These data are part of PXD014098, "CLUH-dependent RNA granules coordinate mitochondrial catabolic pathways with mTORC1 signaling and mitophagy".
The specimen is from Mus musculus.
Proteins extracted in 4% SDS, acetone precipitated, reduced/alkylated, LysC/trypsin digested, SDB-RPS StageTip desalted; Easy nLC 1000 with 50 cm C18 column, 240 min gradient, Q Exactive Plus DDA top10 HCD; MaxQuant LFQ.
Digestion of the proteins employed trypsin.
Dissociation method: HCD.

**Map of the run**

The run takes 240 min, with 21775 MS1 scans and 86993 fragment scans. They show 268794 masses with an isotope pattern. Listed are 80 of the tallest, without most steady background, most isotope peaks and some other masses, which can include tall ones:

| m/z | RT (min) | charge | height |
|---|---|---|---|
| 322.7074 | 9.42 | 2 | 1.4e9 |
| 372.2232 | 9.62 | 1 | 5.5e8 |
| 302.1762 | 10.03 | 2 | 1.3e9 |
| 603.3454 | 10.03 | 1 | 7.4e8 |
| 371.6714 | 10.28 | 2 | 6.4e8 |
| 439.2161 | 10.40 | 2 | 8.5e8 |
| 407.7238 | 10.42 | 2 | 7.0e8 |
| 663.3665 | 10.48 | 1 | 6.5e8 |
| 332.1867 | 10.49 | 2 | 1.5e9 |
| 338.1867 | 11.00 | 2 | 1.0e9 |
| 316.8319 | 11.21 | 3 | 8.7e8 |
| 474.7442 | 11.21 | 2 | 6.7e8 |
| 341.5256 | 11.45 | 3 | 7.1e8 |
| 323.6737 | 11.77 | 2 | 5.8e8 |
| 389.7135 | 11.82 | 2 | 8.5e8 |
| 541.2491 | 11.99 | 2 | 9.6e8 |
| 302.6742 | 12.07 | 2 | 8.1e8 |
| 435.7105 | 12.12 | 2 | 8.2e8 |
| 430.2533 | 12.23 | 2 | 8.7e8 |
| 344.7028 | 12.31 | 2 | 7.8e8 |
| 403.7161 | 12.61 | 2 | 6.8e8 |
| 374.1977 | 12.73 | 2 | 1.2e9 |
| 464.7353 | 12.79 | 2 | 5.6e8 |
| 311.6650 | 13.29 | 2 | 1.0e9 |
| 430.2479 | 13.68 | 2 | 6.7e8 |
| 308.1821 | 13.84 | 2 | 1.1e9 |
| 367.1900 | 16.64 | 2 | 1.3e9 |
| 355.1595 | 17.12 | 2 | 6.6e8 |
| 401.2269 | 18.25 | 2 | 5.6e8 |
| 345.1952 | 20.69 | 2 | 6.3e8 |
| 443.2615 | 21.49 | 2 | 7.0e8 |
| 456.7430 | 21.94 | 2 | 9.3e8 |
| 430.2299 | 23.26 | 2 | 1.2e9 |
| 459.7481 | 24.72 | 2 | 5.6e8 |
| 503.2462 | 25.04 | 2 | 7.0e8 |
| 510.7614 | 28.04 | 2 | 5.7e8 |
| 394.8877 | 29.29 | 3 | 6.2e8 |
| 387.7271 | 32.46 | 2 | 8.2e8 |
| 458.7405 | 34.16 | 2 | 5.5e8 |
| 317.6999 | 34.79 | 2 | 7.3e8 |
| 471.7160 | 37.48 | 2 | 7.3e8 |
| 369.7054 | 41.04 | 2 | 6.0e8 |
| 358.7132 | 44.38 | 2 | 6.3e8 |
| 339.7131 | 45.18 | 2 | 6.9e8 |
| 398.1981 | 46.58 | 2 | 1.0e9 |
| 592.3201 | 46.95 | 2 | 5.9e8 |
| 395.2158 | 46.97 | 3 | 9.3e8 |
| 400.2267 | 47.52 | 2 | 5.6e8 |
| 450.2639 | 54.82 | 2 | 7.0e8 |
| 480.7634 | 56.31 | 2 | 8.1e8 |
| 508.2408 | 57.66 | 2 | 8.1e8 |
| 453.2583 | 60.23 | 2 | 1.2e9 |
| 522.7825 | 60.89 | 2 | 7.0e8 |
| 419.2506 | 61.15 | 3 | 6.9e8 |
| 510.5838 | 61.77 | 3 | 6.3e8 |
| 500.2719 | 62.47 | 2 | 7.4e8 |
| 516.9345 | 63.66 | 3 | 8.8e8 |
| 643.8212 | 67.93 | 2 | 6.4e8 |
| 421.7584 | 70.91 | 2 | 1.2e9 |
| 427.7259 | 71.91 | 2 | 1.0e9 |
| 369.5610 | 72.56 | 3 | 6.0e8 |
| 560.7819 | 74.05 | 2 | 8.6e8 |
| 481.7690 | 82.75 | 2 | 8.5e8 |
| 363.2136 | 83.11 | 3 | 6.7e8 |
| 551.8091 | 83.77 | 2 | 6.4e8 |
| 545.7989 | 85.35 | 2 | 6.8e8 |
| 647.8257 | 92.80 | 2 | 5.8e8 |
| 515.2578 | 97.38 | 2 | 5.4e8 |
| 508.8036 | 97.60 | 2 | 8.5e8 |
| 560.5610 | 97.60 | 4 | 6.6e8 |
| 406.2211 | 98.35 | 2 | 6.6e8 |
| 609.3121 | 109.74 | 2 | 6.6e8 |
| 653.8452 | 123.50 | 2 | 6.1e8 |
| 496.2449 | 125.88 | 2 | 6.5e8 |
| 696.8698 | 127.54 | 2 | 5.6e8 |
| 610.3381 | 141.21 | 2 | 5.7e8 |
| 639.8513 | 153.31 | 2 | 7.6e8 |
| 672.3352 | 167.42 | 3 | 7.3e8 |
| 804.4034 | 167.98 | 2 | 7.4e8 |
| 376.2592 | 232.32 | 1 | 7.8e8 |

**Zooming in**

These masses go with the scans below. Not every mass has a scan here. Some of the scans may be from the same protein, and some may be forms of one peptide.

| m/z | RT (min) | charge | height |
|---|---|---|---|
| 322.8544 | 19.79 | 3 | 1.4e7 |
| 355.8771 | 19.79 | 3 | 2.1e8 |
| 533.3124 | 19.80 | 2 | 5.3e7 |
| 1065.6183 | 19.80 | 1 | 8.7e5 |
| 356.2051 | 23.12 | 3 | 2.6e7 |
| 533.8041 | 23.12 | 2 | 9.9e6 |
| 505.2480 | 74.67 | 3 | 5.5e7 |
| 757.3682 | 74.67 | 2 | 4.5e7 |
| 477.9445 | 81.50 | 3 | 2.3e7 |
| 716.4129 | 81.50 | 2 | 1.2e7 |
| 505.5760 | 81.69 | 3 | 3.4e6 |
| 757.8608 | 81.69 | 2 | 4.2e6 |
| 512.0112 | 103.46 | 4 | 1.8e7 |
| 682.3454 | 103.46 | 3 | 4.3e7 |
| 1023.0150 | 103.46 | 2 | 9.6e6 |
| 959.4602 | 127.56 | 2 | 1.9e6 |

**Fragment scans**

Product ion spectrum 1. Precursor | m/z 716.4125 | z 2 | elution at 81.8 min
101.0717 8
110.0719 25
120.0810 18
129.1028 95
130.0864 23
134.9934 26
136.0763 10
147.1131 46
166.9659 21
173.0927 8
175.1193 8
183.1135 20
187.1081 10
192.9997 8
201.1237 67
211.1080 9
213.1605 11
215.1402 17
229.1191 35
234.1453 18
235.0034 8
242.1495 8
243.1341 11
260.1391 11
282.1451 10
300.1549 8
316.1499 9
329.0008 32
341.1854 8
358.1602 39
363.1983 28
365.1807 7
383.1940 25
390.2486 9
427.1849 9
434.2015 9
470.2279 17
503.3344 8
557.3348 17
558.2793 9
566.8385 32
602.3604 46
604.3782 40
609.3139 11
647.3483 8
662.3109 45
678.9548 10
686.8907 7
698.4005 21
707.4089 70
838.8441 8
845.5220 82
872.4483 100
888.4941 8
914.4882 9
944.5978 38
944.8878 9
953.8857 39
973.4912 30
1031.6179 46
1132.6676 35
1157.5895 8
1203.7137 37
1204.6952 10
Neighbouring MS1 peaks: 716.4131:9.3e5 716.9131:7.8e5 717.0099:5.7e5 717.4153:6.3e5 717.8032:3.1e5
Identified fragments:
- 147.1131: y1 +K
- 234.1453: y2 +S
- 390.2486: y3 +R
- 503.3344: y4 +L
- 604.3782: y5 +T
- 845.5220: y7 +QL
- 944.5978: y8 +V
- 1031.6179: y9 +S
- 1132.6676: y10 +T
- 566.8385: y10²⁺
- 1203.7137: y11 +A
- 602.3604: y11²⁺
- 229.1191: b2 +EV
- 300.1549: b3 +A
- 129.1028: y1-H2O
- 130.0864: y1-NH3
- 211.1080: b2-H2O
- 282.1451: b3-H2O
- 383.1940: b4-H2O
- 470.2279: b5-H2O
- 201.1237: a2
- 707.4089: p-H2O²⁺
- 173.0927: AT internal
- 187.1081: SV internal
- 215.1402: LT internal
- 242.1495: QL internal
- 101.0717: immonium Q
Peptide candidates:
  EVATSVQLTLRSK: 99%
Protein: Uricase (Uox, P25688)

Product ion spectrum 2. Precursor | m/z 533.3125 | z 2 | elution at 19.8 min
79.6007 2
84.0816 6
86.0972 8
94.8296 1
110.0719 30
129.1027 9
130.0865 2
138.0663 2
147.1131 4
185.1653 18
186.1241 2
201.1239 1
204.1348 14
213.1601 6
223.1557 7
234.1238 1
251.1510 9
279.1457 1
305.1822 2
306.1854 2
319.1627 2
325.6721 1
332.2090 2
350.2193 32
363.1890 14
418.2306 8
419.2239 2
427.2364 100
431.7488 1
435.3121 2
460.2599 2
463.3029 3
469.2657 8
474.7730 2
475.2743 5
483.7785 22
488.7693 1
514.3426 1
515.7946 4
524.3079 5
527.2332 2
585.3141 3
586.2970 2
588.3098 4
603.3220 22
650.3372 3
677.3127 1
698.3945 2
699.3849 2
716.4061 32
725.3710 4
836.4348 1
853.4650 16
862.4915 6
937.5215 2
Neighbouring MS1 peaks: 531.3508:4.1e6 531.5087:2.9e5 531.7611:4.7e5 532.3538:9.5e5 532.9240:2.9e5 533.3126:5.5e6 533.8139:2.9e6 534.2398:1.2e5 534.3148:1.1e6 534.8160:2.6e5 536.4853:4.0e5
Identified fragments:
- 147.1131: y1 +K
- 204.1348: y2 +G
- 319.1627: y3 +D
- 603.3220: y5 +QR
- 716.4061: y6 +I
- 853.4650: y7 +H
- 427.2364: y7²⁺
- 483.7785: y8²⁺ +L
- 213.1601: b2 +VL
- 350.2193: b3 +H
- 463.3029: b4 +I
- 862.4915: b7 +QRD
- 431.7488: b7²⁺
- 460.2599: b8²⁺ +G
- 129.1027: y1-H2O
- 130.0865: y1-NH3
- 186.1241: y2-H2O
- 585.3141: y5-H2O
- 586.2970: y5-NH3
- 698.3945: y6-H2O
- 699.3849: y6-NH3
- 836.4348: y7-NH3
- 418.2306: y7-H2O²⁺
- 474.7730: y8-H2O²⁺
- 332.2090: b3-H2O
- 185.1653: a2
- 435.3121: a4
- 524.3079: p-H2O²⁺
- 223.1557: LH-CO internal
- 251.1510: LH internal
- 84.0816: immonium K-NH3
- 86.0972: immonium L/I
- 110.0719: immonium H
Peptide candidates:
  VLHIQRDGK: 99%
Protein: Uricase (Uox, P25688)

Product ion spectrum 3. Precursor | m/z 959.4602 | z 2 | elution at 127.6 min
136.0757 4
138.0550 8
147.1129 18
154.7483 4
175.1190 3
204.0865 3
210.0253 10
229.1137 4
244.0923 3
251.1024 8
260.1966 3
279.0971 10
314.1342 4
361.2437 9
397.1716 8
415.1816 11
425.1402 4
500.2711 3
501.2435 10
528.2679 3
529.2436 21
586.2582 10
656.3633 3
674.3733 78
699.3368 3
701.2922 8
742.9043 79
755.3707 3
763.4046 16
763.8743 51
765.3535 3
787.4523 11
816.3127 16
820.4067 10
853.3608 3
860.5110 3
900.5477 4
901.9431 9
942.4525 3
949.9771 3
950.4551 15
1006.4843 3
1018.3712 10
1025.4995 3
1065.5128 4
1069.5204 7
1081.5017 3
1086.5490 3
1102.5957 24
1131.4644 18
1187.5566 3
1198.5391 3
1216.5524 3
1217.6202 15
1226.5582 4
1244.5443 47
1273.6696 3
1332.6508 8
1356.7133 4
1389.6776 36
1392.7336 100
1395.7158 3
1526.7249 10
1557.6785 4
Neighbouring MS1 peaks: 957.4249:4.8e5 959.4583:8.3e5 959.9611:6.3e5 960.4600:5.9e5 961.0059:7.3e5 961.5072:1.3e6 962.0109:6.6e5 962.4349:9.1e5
Identified fragments:
- 147.1129: y1 +K
- 260.1966: y2 +I
- 361.2437: y3 +T
- 674.3733: y6 +PTD
- 787.4523: y7 +I
- 900.5477: y8 +I
- 1102.5957: y10 +SD
- 1217.6202: y11 +N(deam)
- 1332.6508: y12 +D
- 1389.6776: y13 +G
- 1526.7249: y14 +H
- 763.8743: y14²⁺
- 820.4067: y15²⁺ +L
- 901.9431: y16²⁺ +Y
- 279.0971: b2 +DY
- 529.2436: b4 +LH
- 586.2582: b5 +G
- 701.2922: b6 +D
- 816.3127: b7 +N(deam)
- 1018.3712: b9 +SD
- 1131.4644: b10 +I
- 1244.5443: b11 +I
- 1557.6785: b14 +PTD
- 656.3633: y6-H2O
- 755.3707: y14-NH3²⁺
- 251.1024: a2
- 501.2435: a4
- 1216.5524: a11
- 950.4551: p-H2O²⁺
- 314.1342: PTD internal
- 415.1816: PTDT internal
- 425.1402: HGDN(deam) internal
- 528.2679: PTDTI internal
- 136.0757: immonium Y
Peptide candidates:
  DYLHGDN(deam)SDIIPTDTIK: 99%
Protein: Uricase (Uox, P25688)

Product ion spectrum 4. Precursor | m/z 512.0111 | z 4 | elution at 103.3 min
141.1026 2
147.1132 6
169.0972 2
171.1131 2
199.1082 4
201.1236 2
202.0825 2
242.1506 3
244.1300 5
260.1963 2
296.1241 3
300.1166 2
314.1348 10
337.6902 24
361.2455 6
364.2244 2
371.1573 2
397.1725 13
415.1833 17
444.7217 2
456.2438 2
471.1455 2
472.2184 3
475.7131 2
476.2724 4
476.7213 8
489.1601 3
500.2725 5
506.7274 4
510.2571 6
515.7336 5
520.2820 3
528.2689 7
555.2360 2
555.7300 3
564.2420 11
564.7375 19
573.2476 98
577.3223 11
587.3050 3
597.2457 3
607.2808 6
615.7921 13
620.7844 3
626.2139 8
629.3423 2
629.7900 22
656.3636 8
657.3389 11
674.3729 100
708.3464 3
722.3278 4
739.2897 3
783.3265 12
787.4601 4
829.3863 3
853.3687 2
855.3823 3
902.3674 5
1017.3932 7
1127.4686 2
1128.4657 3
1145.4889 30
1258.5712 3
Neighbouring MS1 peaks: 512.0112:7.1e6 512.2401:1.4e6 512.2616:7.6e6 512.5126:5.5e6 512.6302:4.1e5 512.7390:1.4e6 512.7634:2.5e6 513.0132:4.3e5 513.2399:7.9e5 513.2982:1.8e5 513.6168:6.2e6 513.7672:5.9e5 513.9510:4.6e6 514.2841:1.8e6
Compared with scan 3, this peptide measures about 127.11 Da heavier. Shared peaks include scan 3's y1, y2, y3, y6 and y7. Shifted by that mass: scan 3's b9 to 1145.4889 (b10 here), b10 to 1258.5712 (b11 here).
Identified fragments:
- 147.1132: y1 +K
- 260.1963: y2 +I
- 361.2455: y3 +T
- 476.2724: y4 +D
- 577.3223: y5 +T
- 674.3729: y6 +P
- 337.6902: y6²⁺
- 787.4601: y7 +I
- 244.1300: b2 +KD
- 520.2820: b4 +YL
- 657.3389: b5 +H
- 829.3863: b7 +GD
- 472.2184: b8²⁺ +N
- 515.7336: b9²⁺ +S
- 1145.4889: b10 +D
- 573.2476: b10²⁺
- 1258.5712: b11 +I
- 629.7900: b11²⁺
- 656.3636: y6-H2O
- 506.7274: b9-H2O²⁺
- 1127.4686: b10-H2O
- 1128.4657: b10-NH3
- 564.2420: b10-H2O²⁺
- 564.7375: b10-NH3²⁺
- 620.7844: b11-H2O²⁺
- 629.3423: a5
- 171.1131: PT-CO internal
- 199.1082: PT internal
- 202.0825: NS internal
- 296.1241: PTD-H2O internal
- 314.1348: PTD internal
- 415.1833: PTDT internal
- 528.2689: PTDTI internal
Peptide candidates:
  KDYLHGDNSDIIPTDTIK: 99%
Protein: Uricase (Uox, P25688)

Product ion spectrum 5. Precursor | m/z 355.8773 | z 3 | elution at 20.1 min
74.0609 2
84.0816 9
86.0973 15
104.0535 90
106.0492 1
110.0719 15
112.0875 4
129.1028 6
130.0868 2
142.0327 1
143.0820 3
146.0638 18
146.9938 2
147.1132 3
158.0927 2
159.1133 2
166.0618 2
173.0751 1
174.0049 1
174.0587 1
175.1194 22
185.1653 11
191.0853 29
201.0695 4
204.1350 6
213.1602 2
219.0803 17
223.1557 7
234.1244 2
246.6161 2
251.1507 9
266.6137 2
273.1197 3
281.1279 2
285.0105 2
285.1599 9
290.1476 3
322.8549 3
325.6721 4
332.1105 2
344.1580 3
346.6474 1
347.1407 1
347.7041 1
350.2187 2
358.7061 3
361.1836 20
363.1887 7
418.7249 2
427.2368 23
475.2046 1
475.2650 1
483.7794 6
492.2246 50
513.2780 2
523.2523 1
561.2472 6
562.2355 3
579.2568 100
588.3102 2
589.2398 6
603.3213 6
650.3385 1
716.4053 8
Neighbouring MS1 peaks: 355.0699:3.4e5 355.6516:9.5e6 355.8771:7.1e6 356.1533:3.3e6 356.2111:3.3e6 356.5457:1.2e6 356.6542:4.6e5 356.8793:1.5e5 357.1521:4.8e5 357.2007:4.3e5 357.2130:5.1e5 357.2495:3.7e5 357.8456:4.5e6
Same neutral mass as scan 2, in a different charge state and at about the same time. Recurring here: that scan's b2, b3, y1, y2, y5, y6, y7²⁺ and y8²⁺.
Identified fragments:
- 147.1132: y1 +K
- 74.0609: y1²⁺
- 204.1350: y2 +G
- 475.2650: y4 +RD
- 603.3213: y5 +Q
- 716.4053: y6 +I
- 358.7061: y6²⁺
- 427.2368: y7²⁺ +H
- 285.1599: y7³⁺
- 483.7794: y8²⁺ +L
- 322.8549: y8³⁺
- 213.1602: b2 +VL
- 350.2187: b3 +H
- 129.1028: y1-H2O
- 130.0868: y1-NH3
- 418.7249: y7-NH3²⁺
- 185.1653: a2
- 84.0816: immonium K-NH3
- 86.0973: immonium L/I
- 110.0719: immonium H
- 112.0875: immonium R-NH3
Peptide candidates:
  VLHIQRDGK: 99%
Protein: Uricase (Uox, P25688)

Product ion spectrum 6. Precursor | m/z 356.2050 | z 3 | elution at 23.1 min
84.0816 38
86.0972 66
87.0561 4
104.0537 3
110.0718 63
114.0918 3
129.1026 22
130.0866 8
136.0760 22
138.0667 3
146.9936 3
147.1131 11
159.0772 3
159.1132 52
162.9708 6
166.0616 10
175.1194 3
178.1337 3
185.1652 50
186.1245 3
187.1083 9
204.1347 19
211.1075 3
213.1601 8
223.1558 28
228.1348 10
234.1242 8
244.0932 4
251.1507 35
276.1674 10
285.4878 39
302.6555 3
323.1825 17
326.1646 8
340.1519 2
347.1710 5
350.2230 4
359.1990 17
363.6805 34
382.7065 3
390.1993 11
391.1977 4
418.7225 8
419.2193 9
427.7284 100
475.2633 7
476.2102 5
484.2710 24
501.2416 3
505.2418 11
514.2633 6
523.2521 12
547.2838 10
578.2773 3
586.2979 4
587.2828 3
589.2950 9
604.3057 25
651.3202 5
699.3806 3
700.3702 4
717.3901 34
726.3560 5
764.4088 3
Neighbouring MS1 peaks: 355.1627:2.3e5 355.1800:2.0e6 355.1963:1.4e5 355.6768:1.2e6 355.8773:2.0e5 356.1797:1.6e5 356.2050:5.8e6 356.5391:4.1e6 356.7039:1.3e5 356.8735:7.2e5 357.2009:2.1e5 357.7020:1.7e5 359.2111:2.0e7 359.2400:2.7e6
Compared with scan 2, this peptide measures about 0.98 Da heavier. Shared peaks include scan 2's b2, b3, y1 and y2. Shifted by that mass, divided by the ion's charge: scan 2's y5 to 604.3057, y6 to 717.3901, y7²⁺ to 427.7284, y8²⁺ to 484.2710.
Identified fragments:
- 147.1131: y1 +K
- 204.1347: y2 +G
- 475.2633: y4 +RD
- 604.3057: y5 +Q(deam)
- 302.6555: y5²⁺
- 717.3901: y6 +I
- 359.1990: y6²⁺
- 427.7284: y7²⁺ +H
- 285.4878: y7³⁺
- 484.2710: y8²⁺ +L
- 323.1825: y8³⁺
- 213.1601: b2 +VL
- 350.2230: b3 +H
- 129.1026: y1-H2O
- 130.0866: y1-NH3
- 186.1245: y2-H2O
- 187.1083: y2-NH3
- 586.2979: y5-H2O
- 587.2828: y5-NH3
- 699.3806: y6-H2O
- 700.3702: y6-NH3
- 418.7225: y7-H2O²⁺
- 419.2193: y7-NH3²⁺
- 185.1652: a2
- 223.1558: LH-CO internal
- 251.1507: LH internal
- 514.2633: IQ(deam)RD internal
- 84.0816: immonium K-NH3
- 86.0972: immonium L/I
- 110.0718: immonium H
Peptide candidates:
  VLHIQ(deam)RDGK: 99%
Protein: Uricase (Uox, P25688)

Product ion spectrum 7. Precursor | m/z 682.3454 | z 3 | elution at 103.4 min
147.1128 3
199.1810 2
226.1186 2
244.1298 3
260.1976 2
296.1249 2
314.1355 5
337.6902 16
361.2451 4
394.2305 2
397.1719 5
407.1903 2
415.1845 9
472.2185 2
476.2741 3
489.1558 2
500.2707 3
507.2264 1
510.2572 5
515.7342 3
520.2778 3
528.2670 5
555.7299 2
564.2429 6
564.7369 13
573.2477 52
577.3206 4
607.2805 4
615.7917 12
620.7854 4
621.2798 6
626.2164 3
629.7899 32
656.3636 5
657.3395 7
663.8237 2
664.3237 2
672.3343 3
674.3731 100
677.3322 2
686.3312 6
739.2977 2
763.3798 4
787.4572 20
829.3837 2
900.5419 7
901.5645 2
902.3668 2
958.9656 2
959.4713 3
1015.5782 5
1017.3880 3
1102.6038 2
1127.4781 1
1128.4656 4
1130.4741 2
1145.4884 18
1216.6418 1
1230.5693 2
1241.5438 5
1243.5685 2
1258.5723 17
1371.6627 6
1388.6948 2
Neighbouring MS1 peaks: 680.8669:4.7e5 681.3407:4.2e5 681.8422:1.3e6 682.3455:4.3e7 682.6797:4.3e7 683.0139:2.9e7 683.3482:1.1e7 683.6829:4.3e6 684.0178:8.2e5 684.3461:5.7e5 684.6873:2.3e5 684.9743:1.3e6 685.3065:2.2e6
The same neutral mass as scan 4, at another charge and at about the same time. The peaks in common include scan 4's y1, y2, y3, y4, y5, y6, y6²⁺ and y7.
Identified fragments:
- 147.1128: y1 +K
- 260.1976: y2 +I
- 361.2451: y3 +T
- 476.2741: y4 +D
- 577.3206: y5 +T
- 674.3731: y6 +P
- 337.6902: y6²⁺
- 787.4572: y7 +I
- 394.2305: y7²⁺
- 900.5419: y8 +I
- 1015.5782: y9 +D
- 1102.6038: y10 +S
- 1216.6418: y11 +N
- 1388.6948: y13 +GD
- 763.3798: y14²⁺ +H
- 958.9656: y17²⁺ +DYL
- 244.1298: b2 +KD
- 407.1903: b3 +Y
- 520.2778: b4 +L
- 657.3395: b5 +H
- 829.3837: b7 +GD
- 472.2185: b8²⁺ +N
- 515.7342: b9²⁺ +S
- 1145.4884: b10 +D
- 573.2477: b10²⁺
- 1258.5723: b11 +I
- 629.7899: b11²⁺
- 1371.6627: b12 +I
- 686.3312: b12²⁺
- 656.3636: y6-H2O
- 226.1186: b2-H2O
- 1127.4781: b10-H2O
- 1128.4656: b10-NH3
- 564.2429: b10-H2O²⁺
- 564.7369: b10-NH3²⁺
- 1241.5438: b11-NH3
- 620.7854: b11-H2O²⁺
- 621.2798: b11-NH3²⁺
- 677.3322: b12-H2O²⁺
- 1230.5693: a11
- 296.1249: PTD-H2O internal
- 314.1355: PTD internal
- 415.1845: PTDT internal
- 528.2670: PTDTI internal
- 959.4713: y17²⁺ iso1
Peptide candidates:
  KDYLHGDNSDIIPTDTIK: 99%
Protein: Uricase (Uox, P25688)

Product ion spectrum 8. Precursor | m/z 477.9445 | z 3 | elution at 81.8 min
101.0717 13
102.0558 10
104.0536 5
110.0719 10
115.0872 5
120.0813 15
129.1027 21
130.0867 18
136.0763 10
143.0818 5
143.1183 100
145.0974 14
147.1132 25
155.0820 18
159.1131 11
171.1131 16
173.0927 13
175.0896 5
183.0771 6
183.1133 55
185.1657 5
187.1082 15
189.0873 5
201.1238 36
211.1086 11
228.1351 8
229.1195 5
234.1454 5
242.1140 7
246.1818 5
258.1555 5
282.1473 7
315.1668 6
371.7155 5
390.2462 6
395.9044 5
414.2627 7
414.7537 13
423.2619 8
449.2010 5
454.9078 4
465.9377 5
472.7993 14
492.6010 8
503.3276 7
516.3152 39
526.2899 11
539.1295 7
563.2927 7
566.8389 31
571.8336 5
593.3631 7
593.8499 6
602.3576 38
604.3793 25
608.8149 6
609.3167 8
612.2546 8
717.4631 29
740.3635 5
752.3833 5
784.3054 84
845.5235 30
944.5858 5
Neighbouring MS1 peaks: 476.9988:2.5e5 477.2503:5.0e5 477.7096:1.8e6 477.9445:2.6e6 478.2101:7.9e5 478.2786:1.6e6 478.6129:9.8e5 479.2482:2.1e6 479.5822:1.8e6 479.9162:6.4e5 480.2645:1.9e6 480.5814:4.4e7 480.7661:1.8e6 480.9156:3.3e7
The same neutral mass as scan 1, in a different charge state and at about the same time. The peaks in common include scan 1's y2, y3, y4, y5, y7, y8, y10²⁺ and y11²⁺.
Identified fragments:
- 147.1132: y1 +K
- 234.1454: y2 +S
- 390.2462: y3 +R
- 503.3276: y4 +L
- 604.3793: y5 +T
- 717.4631: y6 +L
- 845.5235: y7 +Q
- 423.2619: y7²⁺
- 944.5858: y8 +V
- 472.7993: y8²⁺
- 516.3152: y9²⁺ +S
- 566.8389: y10²⁺ +T
- 602.3576: y11²⁺ +A
- 229.1195: b2 +EV
- 129.1027: y1-H2O
- 130.0867: y1-NH3
- 414.2627: y7-H2O²⁺
- 414.7537: y7-NH3²⁺
- 593.8499: y11-NH3²⁺
- 211.1086: b2-H2O
- 282.1473: b3-H2O
- 102.0558: a1
- 201.1238: a2
- 143.1183: VA-CO internal
- 145.0974: AT-CO internal
- 155.0820: AT-H2O internal
- 159.1131: SV-CO internal
- 171.1131: VA internal
- 173.0927: AT internal
- 187.1082: SV internal
- 189.0873: TS internal
- 228.1351: VQ internal
- 315.1668: SVQ internal
- 101.0717: immonium Q
Peptide candidates:
  EVATSVQLTLRSK: 99%
Protein: Uricase (Uox, P25688)

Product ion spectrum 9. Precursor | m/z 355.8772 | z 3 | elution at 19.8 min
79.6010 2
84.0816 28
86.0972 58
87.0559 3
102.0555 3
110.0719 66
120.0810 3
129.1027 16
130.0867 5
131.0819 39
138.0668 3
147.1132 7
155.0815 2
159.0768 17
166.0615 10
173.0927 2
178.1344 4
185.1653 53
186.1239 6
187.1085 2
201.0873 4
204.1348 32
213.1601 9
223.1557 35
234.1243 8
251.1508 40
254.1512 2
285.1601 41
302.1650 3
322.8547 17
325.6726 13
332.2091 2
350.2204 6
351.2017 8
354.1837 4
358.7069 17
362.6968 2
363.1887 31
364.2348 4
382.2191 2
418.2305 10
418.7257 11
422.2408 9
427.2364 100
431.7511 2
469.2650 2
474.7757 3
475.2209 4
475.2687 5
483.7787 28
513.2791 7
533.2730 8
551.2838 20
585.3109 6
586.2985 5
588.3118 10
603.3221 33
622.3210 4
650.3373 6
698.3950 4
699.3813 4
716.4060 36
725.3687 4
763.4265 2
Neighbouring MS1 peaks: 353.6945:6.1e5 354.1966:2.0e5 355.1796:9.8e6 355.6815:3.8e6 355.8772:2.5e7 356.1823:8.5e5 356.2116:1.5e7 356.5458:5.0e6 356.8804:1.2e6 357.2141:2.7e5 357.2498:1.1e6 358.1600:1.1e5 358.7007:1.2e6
The same precursor as scan 5 and at about the same time. The peaks in common include scan 5's y4, y5, y6, y6²⁺, y7²⁺, y7³⁺, y8²⁺ and y8³⁺.
Identified fragments:
- 147.1132: y1 +K
- 204.1348: y2 +G
- 475.2687: y4 +RD
- 603.3221: y5 +Q
- 302.1650: y5²⁺
- 716.4060: y6 +I
- 358.7069: y6²⁺
- 427.2364: y7²⁺ +H
- 285.1601: y7³⁺
- 483.7787: y8²⁺ +L
- 322.8547: y8³⁺
- 213.1601: b2 +VL
- 350.2204: b3 +H
- 431.7511: b7²⁺
- 129.1027: y1-H2O
- 130.0867: y1-NH3
- 186.1239: y2-H2O
- 187.1085: y2-NH3
- 585.3109: y5-H2O
- 586.2985: y5-NH3
- 698.3950: y6-H2O
- 699.3813: y6-NH3
- 418.2305: y7-H2O²⁺
- 418.7257: y7-NH3²⁺
- 474.7757: y8-H2O²⁺
- 332.2091: b3-H2O
- 185.1653: a2
- 223.1557: LH-CO internal
- 251.1508: LH internal
- 364.2348: LHI internal
- 513.2791: IQRD internal
- 84.0816: immonium K-NH3
- 86.0972: immonium L/I
- 110.0719: immonium H
Peptide candidates:
  VLHIQRDGK: 99%
Protein: Uricase (Uox, P25688)

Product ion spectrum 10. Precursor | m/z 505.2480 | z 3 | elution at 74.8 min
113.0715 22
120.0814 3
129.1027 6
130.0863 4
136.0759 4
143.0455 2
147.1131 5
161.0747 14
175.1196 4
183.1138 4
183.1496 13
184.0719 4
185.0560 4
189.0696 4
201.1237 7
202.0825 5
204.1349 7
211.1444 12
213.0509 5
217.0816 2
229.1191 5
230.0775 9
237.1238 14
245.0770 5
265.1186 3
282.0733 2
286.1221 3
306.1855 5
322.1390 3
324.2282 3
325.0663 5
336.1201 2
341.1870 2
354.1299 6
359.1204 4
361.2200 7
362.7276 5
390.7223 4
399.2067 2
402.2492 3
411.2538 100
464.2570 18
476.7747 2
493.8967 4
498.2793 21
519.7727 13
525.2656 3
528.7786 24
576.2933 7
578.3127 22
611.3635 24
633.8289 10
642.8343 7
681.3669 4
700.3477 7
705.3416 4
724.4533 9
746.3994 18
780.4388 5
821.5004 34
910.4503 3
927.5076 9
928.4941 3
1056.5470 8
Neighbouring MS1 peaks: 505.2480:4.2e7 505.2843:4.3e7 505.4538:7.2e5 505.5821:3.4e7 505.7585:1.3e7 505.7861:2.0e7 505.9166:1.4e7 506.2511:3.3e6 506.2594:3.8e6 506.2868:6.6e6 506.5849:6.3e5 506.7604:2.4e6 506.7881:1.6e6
Identified fragments:
- 147.1131: y1 +K
- 204.1349: y2 +G
- 525.2656: y5 +TGY
- 681.3669: y6 +R
- 341.1870: y6²⁺
- 780.4388: y7 +V
- 390.7223: y7²⁺
- 927.5076: y8 +F
- 464.2570: y8²⁺
- 1056.5470: y9 +E
- 528.7786: y9²⁺
- 578.3127: y10²⁺ +V
- 642.8343: y11²⁺ +E
- 700.3477: y12²⁺ +D
- 230.0775: b2 +ND
- 359.1204: b3 +E
- 129.1027: y1-H2O
- 130.0863: y1-NH3
- 519.7727: y9-H2O²⁺
- 633.8289: y11-H2O²⁺
- 213.0509: b2-NH3
- 202.0825: a2
- 322.1390: TGY internal
- 120.0814: immonium F
- 136.0759: immonium Y
Peptide candidates:
  NDEVEFVRTGYGK: 99%
Protein: Uricase (Uox, P25688)

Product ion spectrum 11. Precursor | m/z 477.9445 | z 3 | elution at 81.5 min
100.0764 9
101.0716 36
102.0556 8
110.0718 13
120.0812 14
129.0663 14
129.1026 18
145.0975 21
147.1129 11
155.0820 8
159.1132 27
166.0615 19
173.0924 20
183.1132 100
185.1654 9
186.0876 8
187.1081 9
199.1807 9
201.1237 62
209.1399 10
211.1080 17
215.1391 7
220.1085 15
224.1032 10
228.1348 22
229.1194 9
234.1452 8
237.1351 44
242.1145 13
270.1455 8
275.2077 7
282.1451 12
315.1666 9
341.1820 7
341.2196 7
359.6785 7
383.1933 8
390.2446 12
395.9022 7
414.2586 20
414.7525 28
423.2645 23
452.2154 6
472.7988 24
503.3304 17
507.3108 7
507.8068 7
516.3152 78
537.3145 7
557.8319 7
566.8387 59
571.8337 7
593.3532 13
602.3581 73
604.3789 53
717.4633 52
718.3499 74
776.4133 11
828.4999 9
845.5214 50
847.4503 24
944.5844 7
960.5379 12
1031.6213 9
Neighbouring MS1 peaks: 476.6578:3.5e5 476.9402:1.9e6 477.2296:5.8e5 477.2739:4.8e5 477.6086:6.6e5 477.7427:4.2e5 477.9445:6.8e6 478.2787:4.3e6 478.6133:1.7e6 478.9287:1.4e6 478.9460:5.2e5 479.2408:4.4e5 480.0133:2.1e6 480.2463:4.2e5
The same precursor as scan 8 and at about the same time. Shared peaks include that scan's y6, y7, y7²⁺, y8, y8²⁺, y9²⁺, y10²⁺ and y11²⁺.
Identified fragments:
- 147.1129: y1 +K
- 234.1452: y2 +S
- 390.2446: y3 +R
- 503.3304: y4 +L
- 604.3789: y5 +T
- 717.4633: y6 +L
- 845.5214: y7 +Q
- 423.2645: y7²⁺
- 944.5844: y8 +V
- 472.7988: y8²⁺
- 1031.6213: y9 +S
- 516.3152: y9²⁺
- 566.8387: y10²⁺ +T
- 602.3581: y11²⁺ +A
- 229.1194: b2 +EV
- 129.1026: y1-H2O
- 828.4999: y7-NH3
- 414.2586: y7-H2O²⁺
- 414.7525: y7-NH3²⁺
- 507.3108: y9-H2O²⁺
- 507.8068: y9-NH3²⁺
- 557.8319: y10-H2O²⁺
- 593.3532: y11-H2O²⁺
- 211.1080: b2-H2O
- 282.1451: b3-H2O
- 383.1933: b4-H2O
- 102.0556: a1
- 201.1237: a2
- 145.0975: AT-CO internal
- 155.0820: AT-H2O internal
- 159.1132: SV-CO internal
- 173.0924: AT internal
- 187.1081: SV internal
- 215.1391: LT internal
- 228.1348: VQ internal
- 315.1666: SVQ internal
- 341.2196: VQL internal
- 101.0716: immonium Q
Peptide candidates:
  EVATSVQLTLRSK: 99%
Protein: Uricase (Uox, P25688)

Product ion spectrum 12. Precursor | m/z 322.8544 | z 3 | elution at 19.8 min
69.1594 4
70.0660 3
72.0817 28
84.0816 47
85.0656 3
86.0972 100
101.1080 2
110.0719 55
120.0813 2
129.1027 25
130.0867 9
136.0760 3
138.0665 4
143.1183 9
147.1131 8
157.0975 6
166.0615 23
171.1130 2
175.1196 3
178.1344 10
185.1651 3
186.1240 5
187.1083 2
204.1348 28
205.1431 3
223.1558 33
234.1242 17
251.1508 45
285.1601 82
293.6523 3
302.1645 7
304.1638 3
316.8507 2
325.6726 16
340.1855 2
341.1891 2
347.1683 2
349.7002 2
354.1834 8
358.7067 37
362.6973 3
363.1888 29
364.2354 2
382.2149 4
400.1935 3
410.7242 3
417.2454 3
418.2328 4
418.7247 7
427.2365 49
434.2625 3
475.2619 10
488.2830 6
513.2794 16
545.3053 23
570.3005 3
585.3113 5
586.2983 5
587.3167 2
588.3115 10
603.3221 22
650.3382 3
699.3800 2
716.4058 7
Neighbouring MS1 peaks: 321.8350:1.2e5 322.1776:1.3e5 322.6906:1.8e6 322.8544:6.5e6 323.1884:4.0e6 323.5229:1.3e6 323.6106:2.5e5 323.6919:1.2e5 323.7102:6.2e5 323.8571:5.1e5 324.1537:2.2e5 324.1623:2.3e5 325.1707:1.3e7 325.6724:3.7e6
Against scan 9, this peptide measures about 99.07 Da lighter. The two peak together, so the shorter may have broken off the longer in the ion source. The peaks in common include that scan's y2, y4, y5, y5²⁺, y6, y6²⁺, y7²⁺ and y7³⁺. Moved by the same mass, divided by the ion's charge: that scan's b3 to 251.1508 (b2 here), b7²⁺ to 382.2149 (b6²⁺ here).
Identified fragments:
- 147.1131: y1 +K
- 204.1348: y2 +G
- 475.2619: y4 +RD
- 603.3221: y5 +Q
- 302.1645: y5²⁺
- 716.4058: y6 +I
- 358.7067: y6²⁺
- 427.2365: y7²⁺ +H
- 285.1601: y7³⁺
- 251.1508: b2 +LH
- 364.2354: b3 +I
- 382.2149: b6²⁺ +QRD
- 410.7242: b7²⁺ +G
- 129.1027: y1-H2O
- 130.0867: y1-NH3
- 186.1240: y2-H2O
- 187.1083: y2-NH3
- 585.3113: y5-H2O
- 586.2983: y5-NH3
- 293.6523: y5-NH3²⁺
- 699.3800: y6-NH3
- 349.7002: y6-H2O²⁺
- 418.2328: y7-H2O²⁺
- 418.7247: y7-NH3²⁺
- 223.1558: a2
- 316.8507: p-H2O³⁺
- 400.1935: QRD internal
- 513.2794: IQRD internal
- 84.0816: immonium K-NH3
- 86.0972: immonium L/I
- 101.1080: immonium K
- 110.0719: immonium H
Peptide candidates:
  LHIQRDGK: 99%
Protein: Uricase (Uox, P25688)

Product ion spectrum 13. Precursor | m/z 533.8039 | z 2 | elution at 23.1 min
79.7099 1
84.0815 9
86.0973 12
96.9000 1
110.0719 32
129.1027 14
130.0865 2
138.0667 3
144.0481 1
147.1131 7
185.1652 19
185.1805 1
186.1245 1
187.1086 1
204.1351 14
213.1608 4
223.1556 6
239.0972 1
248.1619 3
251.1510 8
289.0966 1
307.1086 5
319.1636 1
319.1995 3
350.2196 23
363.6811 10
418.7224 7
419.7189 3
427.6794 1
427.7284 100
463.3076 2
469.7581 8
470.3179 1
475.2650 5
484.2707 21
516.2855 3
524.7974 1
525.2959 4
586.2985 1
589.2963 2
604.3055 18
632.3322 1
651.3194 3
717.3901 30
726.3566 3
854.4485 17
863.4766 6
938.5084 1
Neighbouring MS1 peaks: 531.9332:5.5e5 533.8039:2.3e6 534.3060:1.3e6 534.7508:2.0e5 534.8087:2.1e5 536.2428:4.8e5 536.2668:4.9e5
The same neutral mass as scan 6, at another charge and at about the same time. Recurring here: scan 6's b3, y1, y2, y4, y5, y6, y7²⁺ and y8²⁺.
Identified fragments:
- 147.1131: y1 +K
- 204.1351: y2 +G
- 319.1636: y3 +D
- 475.2650: y4 +R
- 604.3055: y5 +Q(deam)
- 717.3901: y6 +I
- 854.4485: y7 +H
- 427.7284: y7²⁺
- 484.2707: y8²⁺ +L
- 213.1608: b2 +VL
- 350.2196: b3 +H
- 463.3076: b4 +I
- 863.4766: b7 +Q(deam)RD
- 129.1027: y1-H2O
- 130.0865: y1-NH3
- 186.1245: y2-H2O
- 187.1086: y2-NH3
- 586.2985: y5-H2O
- 418.7224: y7-H2O²⁺
- 185.1652: a2
- 524.7974: p-H2O²⁺
- 525.2959: p-NH3²⁺
- 223.1556: LH-CO internal
- 251.1510: LH internal
- 84.0815: immonium K-NH3
- 86.0973: immonium L/I
- 110.0719: immonium H
Peptide candidates:
  VLHIQ(deam)RDGK: 98%
Protein: Uricase (Uox, P25688)

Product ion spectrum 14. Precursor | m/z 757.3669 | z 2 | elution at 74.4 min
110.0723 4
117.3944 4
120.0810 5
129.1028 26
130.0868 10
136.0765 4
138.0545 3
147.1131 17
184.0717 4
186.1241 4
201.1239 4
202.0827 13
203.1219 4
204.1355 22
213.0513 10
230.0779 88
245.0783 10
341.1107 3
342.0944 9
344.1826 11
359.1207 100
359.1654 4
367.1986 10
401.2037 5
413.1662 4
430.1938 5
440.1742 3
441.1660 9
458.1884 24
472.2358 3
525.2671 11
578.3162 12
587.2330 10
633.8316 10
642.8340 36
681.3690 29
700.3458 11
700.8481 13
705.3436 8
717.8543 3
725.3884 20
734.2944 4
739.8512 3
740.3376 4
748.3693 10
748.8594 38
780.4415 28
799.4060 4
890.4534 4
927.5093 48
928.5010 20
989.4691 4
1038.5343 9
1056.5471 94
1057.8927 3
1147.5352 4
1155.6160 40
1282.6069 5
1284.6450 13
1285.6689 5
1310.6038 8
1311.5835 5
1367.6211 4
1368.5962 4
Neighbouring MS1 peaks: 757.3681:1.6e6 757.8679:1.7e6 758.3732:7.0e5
Same neutral mass as scan 10, in a different charge state and at about the same time. Recurring here: that scan's y5, y6, y7, y8, y9, y10²⁺, y11²⁺ and y12²⁺.
Identified fragments:
- 147.1131: y1 +K
- 204.1355: y2 +G
- 367.1986: y3 +Y
- 525.2671: y5 +TG
- 681.3690: y6 +R
- 780.4415: y7 +V
- 927.5093: y8 +F
- 1056.5471: y9 +E
- 1155.6160: y10 +V
- 578.3162: y10²⁺
- 642.8340: y11²⁺ +E
- 700.3458: y12²⁺ +D
- 230.0779: b2 +ND
- 359.1207: b3 +E
- 458.1884: b4 +V
- 587.2330: b5 +E
- 734.2944: b6 +F
- 989.4691: b8 +VR
- 1147.5352: b10 +TG
- 1310.6038: b11 +Y
- 1367.6211: b12 +G
- 129.1028: y1-H2O
- 130.0868: y1-NH3
- 186.1241: y2-H2O
- 1038.5343: y9-H2O
- 633.8316: y11-H2O²⁺
- 213.0513: b2-NH3
- 341.1107: b3-H2O
- 342.0944: b3-NH3
- 440.1742: b4-H2O
- 441.1660: b4-NH3
- 202.0827: a2
- 430.1938: a4
- 1282.6069: a11
- 748.3693: p-H2O²⁺
- 748.8594: p-NH3²⁺
- 245.0783: DE internal
- 120.0810: immonium F
- 136.0765: immonium Y
- 700.8481: y12²⁺ iso1
Peptide candidates:
  NDEVEFVRTGYGK: 99%
Protein: Uricase (Uox, P25688)

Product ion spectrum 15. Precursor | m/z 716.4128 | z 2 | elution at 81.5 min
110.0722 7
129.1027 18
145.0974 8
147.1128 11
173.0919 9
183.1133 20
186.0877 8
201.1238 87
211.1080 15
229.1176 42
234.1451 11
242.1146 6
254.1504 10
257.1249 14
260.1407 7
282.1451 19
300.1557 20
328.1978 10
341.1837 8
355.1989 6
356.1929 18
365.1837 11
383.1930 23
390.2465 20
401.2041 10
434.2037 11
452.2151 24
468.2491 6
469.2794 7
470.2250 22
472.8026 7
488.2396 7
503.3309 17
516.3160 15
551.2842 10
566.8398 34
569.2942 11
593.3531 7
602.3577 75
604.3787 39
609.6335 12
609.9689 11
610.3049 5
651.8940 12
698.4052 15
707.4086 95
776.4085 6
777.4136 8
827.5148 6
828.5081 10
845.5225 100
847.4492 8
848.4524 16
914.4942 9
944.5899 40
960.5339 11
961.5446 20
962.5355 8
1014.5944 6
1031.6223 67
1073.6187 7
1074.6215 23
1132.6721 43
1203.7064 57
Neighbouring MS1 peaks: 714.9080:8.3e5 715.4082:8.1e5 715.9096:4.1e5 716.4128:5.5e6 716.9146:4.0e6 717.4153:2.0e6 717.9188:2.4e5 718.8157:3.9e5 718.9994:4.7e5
The same precursor as scan 1 and at about the same time. The peaks in common include that scan's y5, y7, y8, y9, y10, y10²⁺, y11 and y11²⁺.
Identified fragments:
- 147.1128: y1 +K
- 234.1451: y2 +S
- 390.2465: y3 +R
- 503.3309: y4 +L
- 604.3787: y5 +T
- 845.5225: y7 +QL
- 944.5899: y8 +V
- 472.8026: y8²⁺
- 1031.6223: y9 +S
- 516.3160: y9²⁺
- 1132.6721: y10 +T
- 566.8398: y10²⁺
- 1203.7064: y11 +A
- 602.3577: y11²⁺
- 651.8940: y12²⁺ +V
- 229.1176: b2 +EV
- 300.1557: b3 +A
- 401.2041: b4 +T
- 488.2396: b5 +S
- 129.1027: y1-H2O
- 827.5148: y7-H2O
- 1014.5944: y9-NH3
- 593.3531: y11-H2O²⁺
- 211.1080: b2-H2O
- 282.1451: b3-H2O
- 383.1930: b4-H2O
- 470.2250: b5-H2O
- 569.2942: b6-H2O
- 201.1238: a2
- 707.4086: p-H2O²⁺
- 145.0974: AT-CO internal
- 173.0919: AT internal
Peptide candidates:
  EVATSVQLTLRSK: 99%
Protein: Uricase (Uox, P25688)

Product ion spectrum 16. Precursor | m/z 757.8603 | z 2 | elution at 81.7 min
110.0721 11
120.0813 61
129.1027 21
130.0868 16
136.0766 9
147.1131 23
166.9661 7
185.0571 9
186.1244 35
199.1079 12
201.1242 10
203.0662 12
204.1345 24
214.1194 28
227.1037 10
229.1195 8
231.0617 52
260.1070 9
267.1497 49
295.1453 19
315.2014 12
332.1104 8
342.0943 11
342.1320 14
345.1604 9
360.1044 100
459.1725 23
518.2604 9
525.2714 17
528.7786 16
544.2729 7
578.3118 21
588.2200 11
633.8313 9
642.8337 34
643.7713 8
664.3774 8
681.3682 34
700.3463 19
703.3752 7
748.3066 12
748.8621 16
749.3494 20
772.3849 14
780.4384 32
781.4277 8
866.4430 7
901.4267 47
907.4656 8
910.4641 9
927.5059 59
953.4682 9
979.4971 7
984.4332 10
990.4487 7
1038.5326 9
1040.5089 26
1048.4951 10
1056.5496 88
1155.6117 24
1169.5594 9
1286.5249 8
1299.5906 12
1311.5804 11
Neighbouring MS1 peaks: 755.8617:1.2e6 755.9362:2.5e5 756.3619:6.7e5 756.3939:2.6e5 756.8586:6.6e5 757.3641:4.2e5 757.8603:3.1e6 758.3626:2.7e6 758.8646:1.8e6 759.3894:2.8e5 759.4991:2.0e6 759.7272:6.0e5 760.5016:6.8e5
Against scan 10, the neutral mass is about 0.98 Da heavier. The peaks in common include that scan's y6, y7, y8, y9, y9²⁺, y10²⁺, y11²⁺ and y12²⁺. Moved by the same mass: scan 10's b2 to 231.0617, b3 to 360.1044.
Identified fragments:
- 147.1131: y1 +K
- 204.1345: y2 +G
- 525.2714: y5 +TGY
- 681.3682: y6 +R
- 780.4384: y7 +V
- 927.5059: y8 +F
- 1056.5496: y9 +E
- 528.7786: y9²⁺
- 1155.6117: y10 +V
- 578.3118: y10²⁺
- 642.8337: y11²⁺ +E
- 700.3463: y12²⁺ +D
- 231.0617: b2 +N(deam)D
- 360.1044: b3 +E
- 459.1725: b4 +V
- 588.2200: b5 +E
- 990.4487: b8 +FVR
- 1311.5804: b11 +TGY
- 129.1027: y1-H2O
- 130.0868: y1-NH3
- 186.1244: y2-H2O
- 1038.5326: y9-H2O
- 633.8313: y11-H2O²⁺
- 342.0943: b3-H2O
- 203.0662: a2
- 332.1104: a3
- 748.8621: p-H2O²⁺
- 749.3494: p-NH3²⁺
- 201.1242: EV-CO internal
- 229.1195: EV internal
- 120.0813: immonium F
- 136.0766: immonium Y
Peptide candidates:
  N(deam)DEVEFVRTGYGK: 99%
Protein: Uricase (Uox, P25688)

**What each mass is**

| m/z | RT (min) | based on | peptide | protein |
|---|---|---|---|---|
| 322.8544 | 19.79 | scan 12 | LHIQRDGK | Uox |
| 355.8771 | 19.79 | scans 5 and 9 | VLHIQRDGK | Uox |
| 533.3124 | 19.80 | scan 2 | VLHIQRDGK | Uox |
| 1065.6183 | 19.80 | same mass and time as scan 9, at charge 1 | VLHIQRDGK | Uox |
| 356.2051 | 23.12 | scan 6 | VLHIQ(deam)RDGK | Uox |
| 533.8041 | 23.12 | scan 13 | VLHIQ(deam)RDGK | Uox |
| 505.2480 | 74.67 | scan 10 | NDEVEFVRTGYGK | Uox |
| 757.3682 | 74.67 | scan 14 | NDEVEFVRTGYGK | Uox |
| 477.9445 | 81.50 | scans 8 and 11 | EVATSVQLTLRSK | Uox |
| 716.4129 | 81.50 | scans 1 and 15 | EVATSVQLTLRSK | Uox |
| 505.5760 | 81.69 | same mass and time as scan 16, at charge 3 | N(deam)DEVEFVRTGYGK | Uox |
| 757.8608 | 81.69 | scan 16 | N(deam)DEVEFVRTGYGK | Uox |
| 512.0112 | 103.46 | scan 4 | KDYLHGDNSDIIPTDTIK | Uox |
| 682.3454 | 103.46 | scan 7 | KDYLHGDNSDIIPTDTIK | Uox |
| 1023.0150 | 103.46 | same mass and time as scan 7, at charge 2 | KDYLHGDNSDIIPTDTIK | Uox |
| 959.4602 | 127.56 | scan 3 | DYLHGDN(deam)SDIIPTDTIK | Uox |

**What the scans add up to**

- Scans 1, 2, 3, 4, 5, 6, 7, 8, 9, 10, 11, 12, 13, 14, 15 and 16: 6 peptides of Uricase (Uox, P25688). These scans cover residues 11-23, 28-36 and 42-72 of its 303 residues.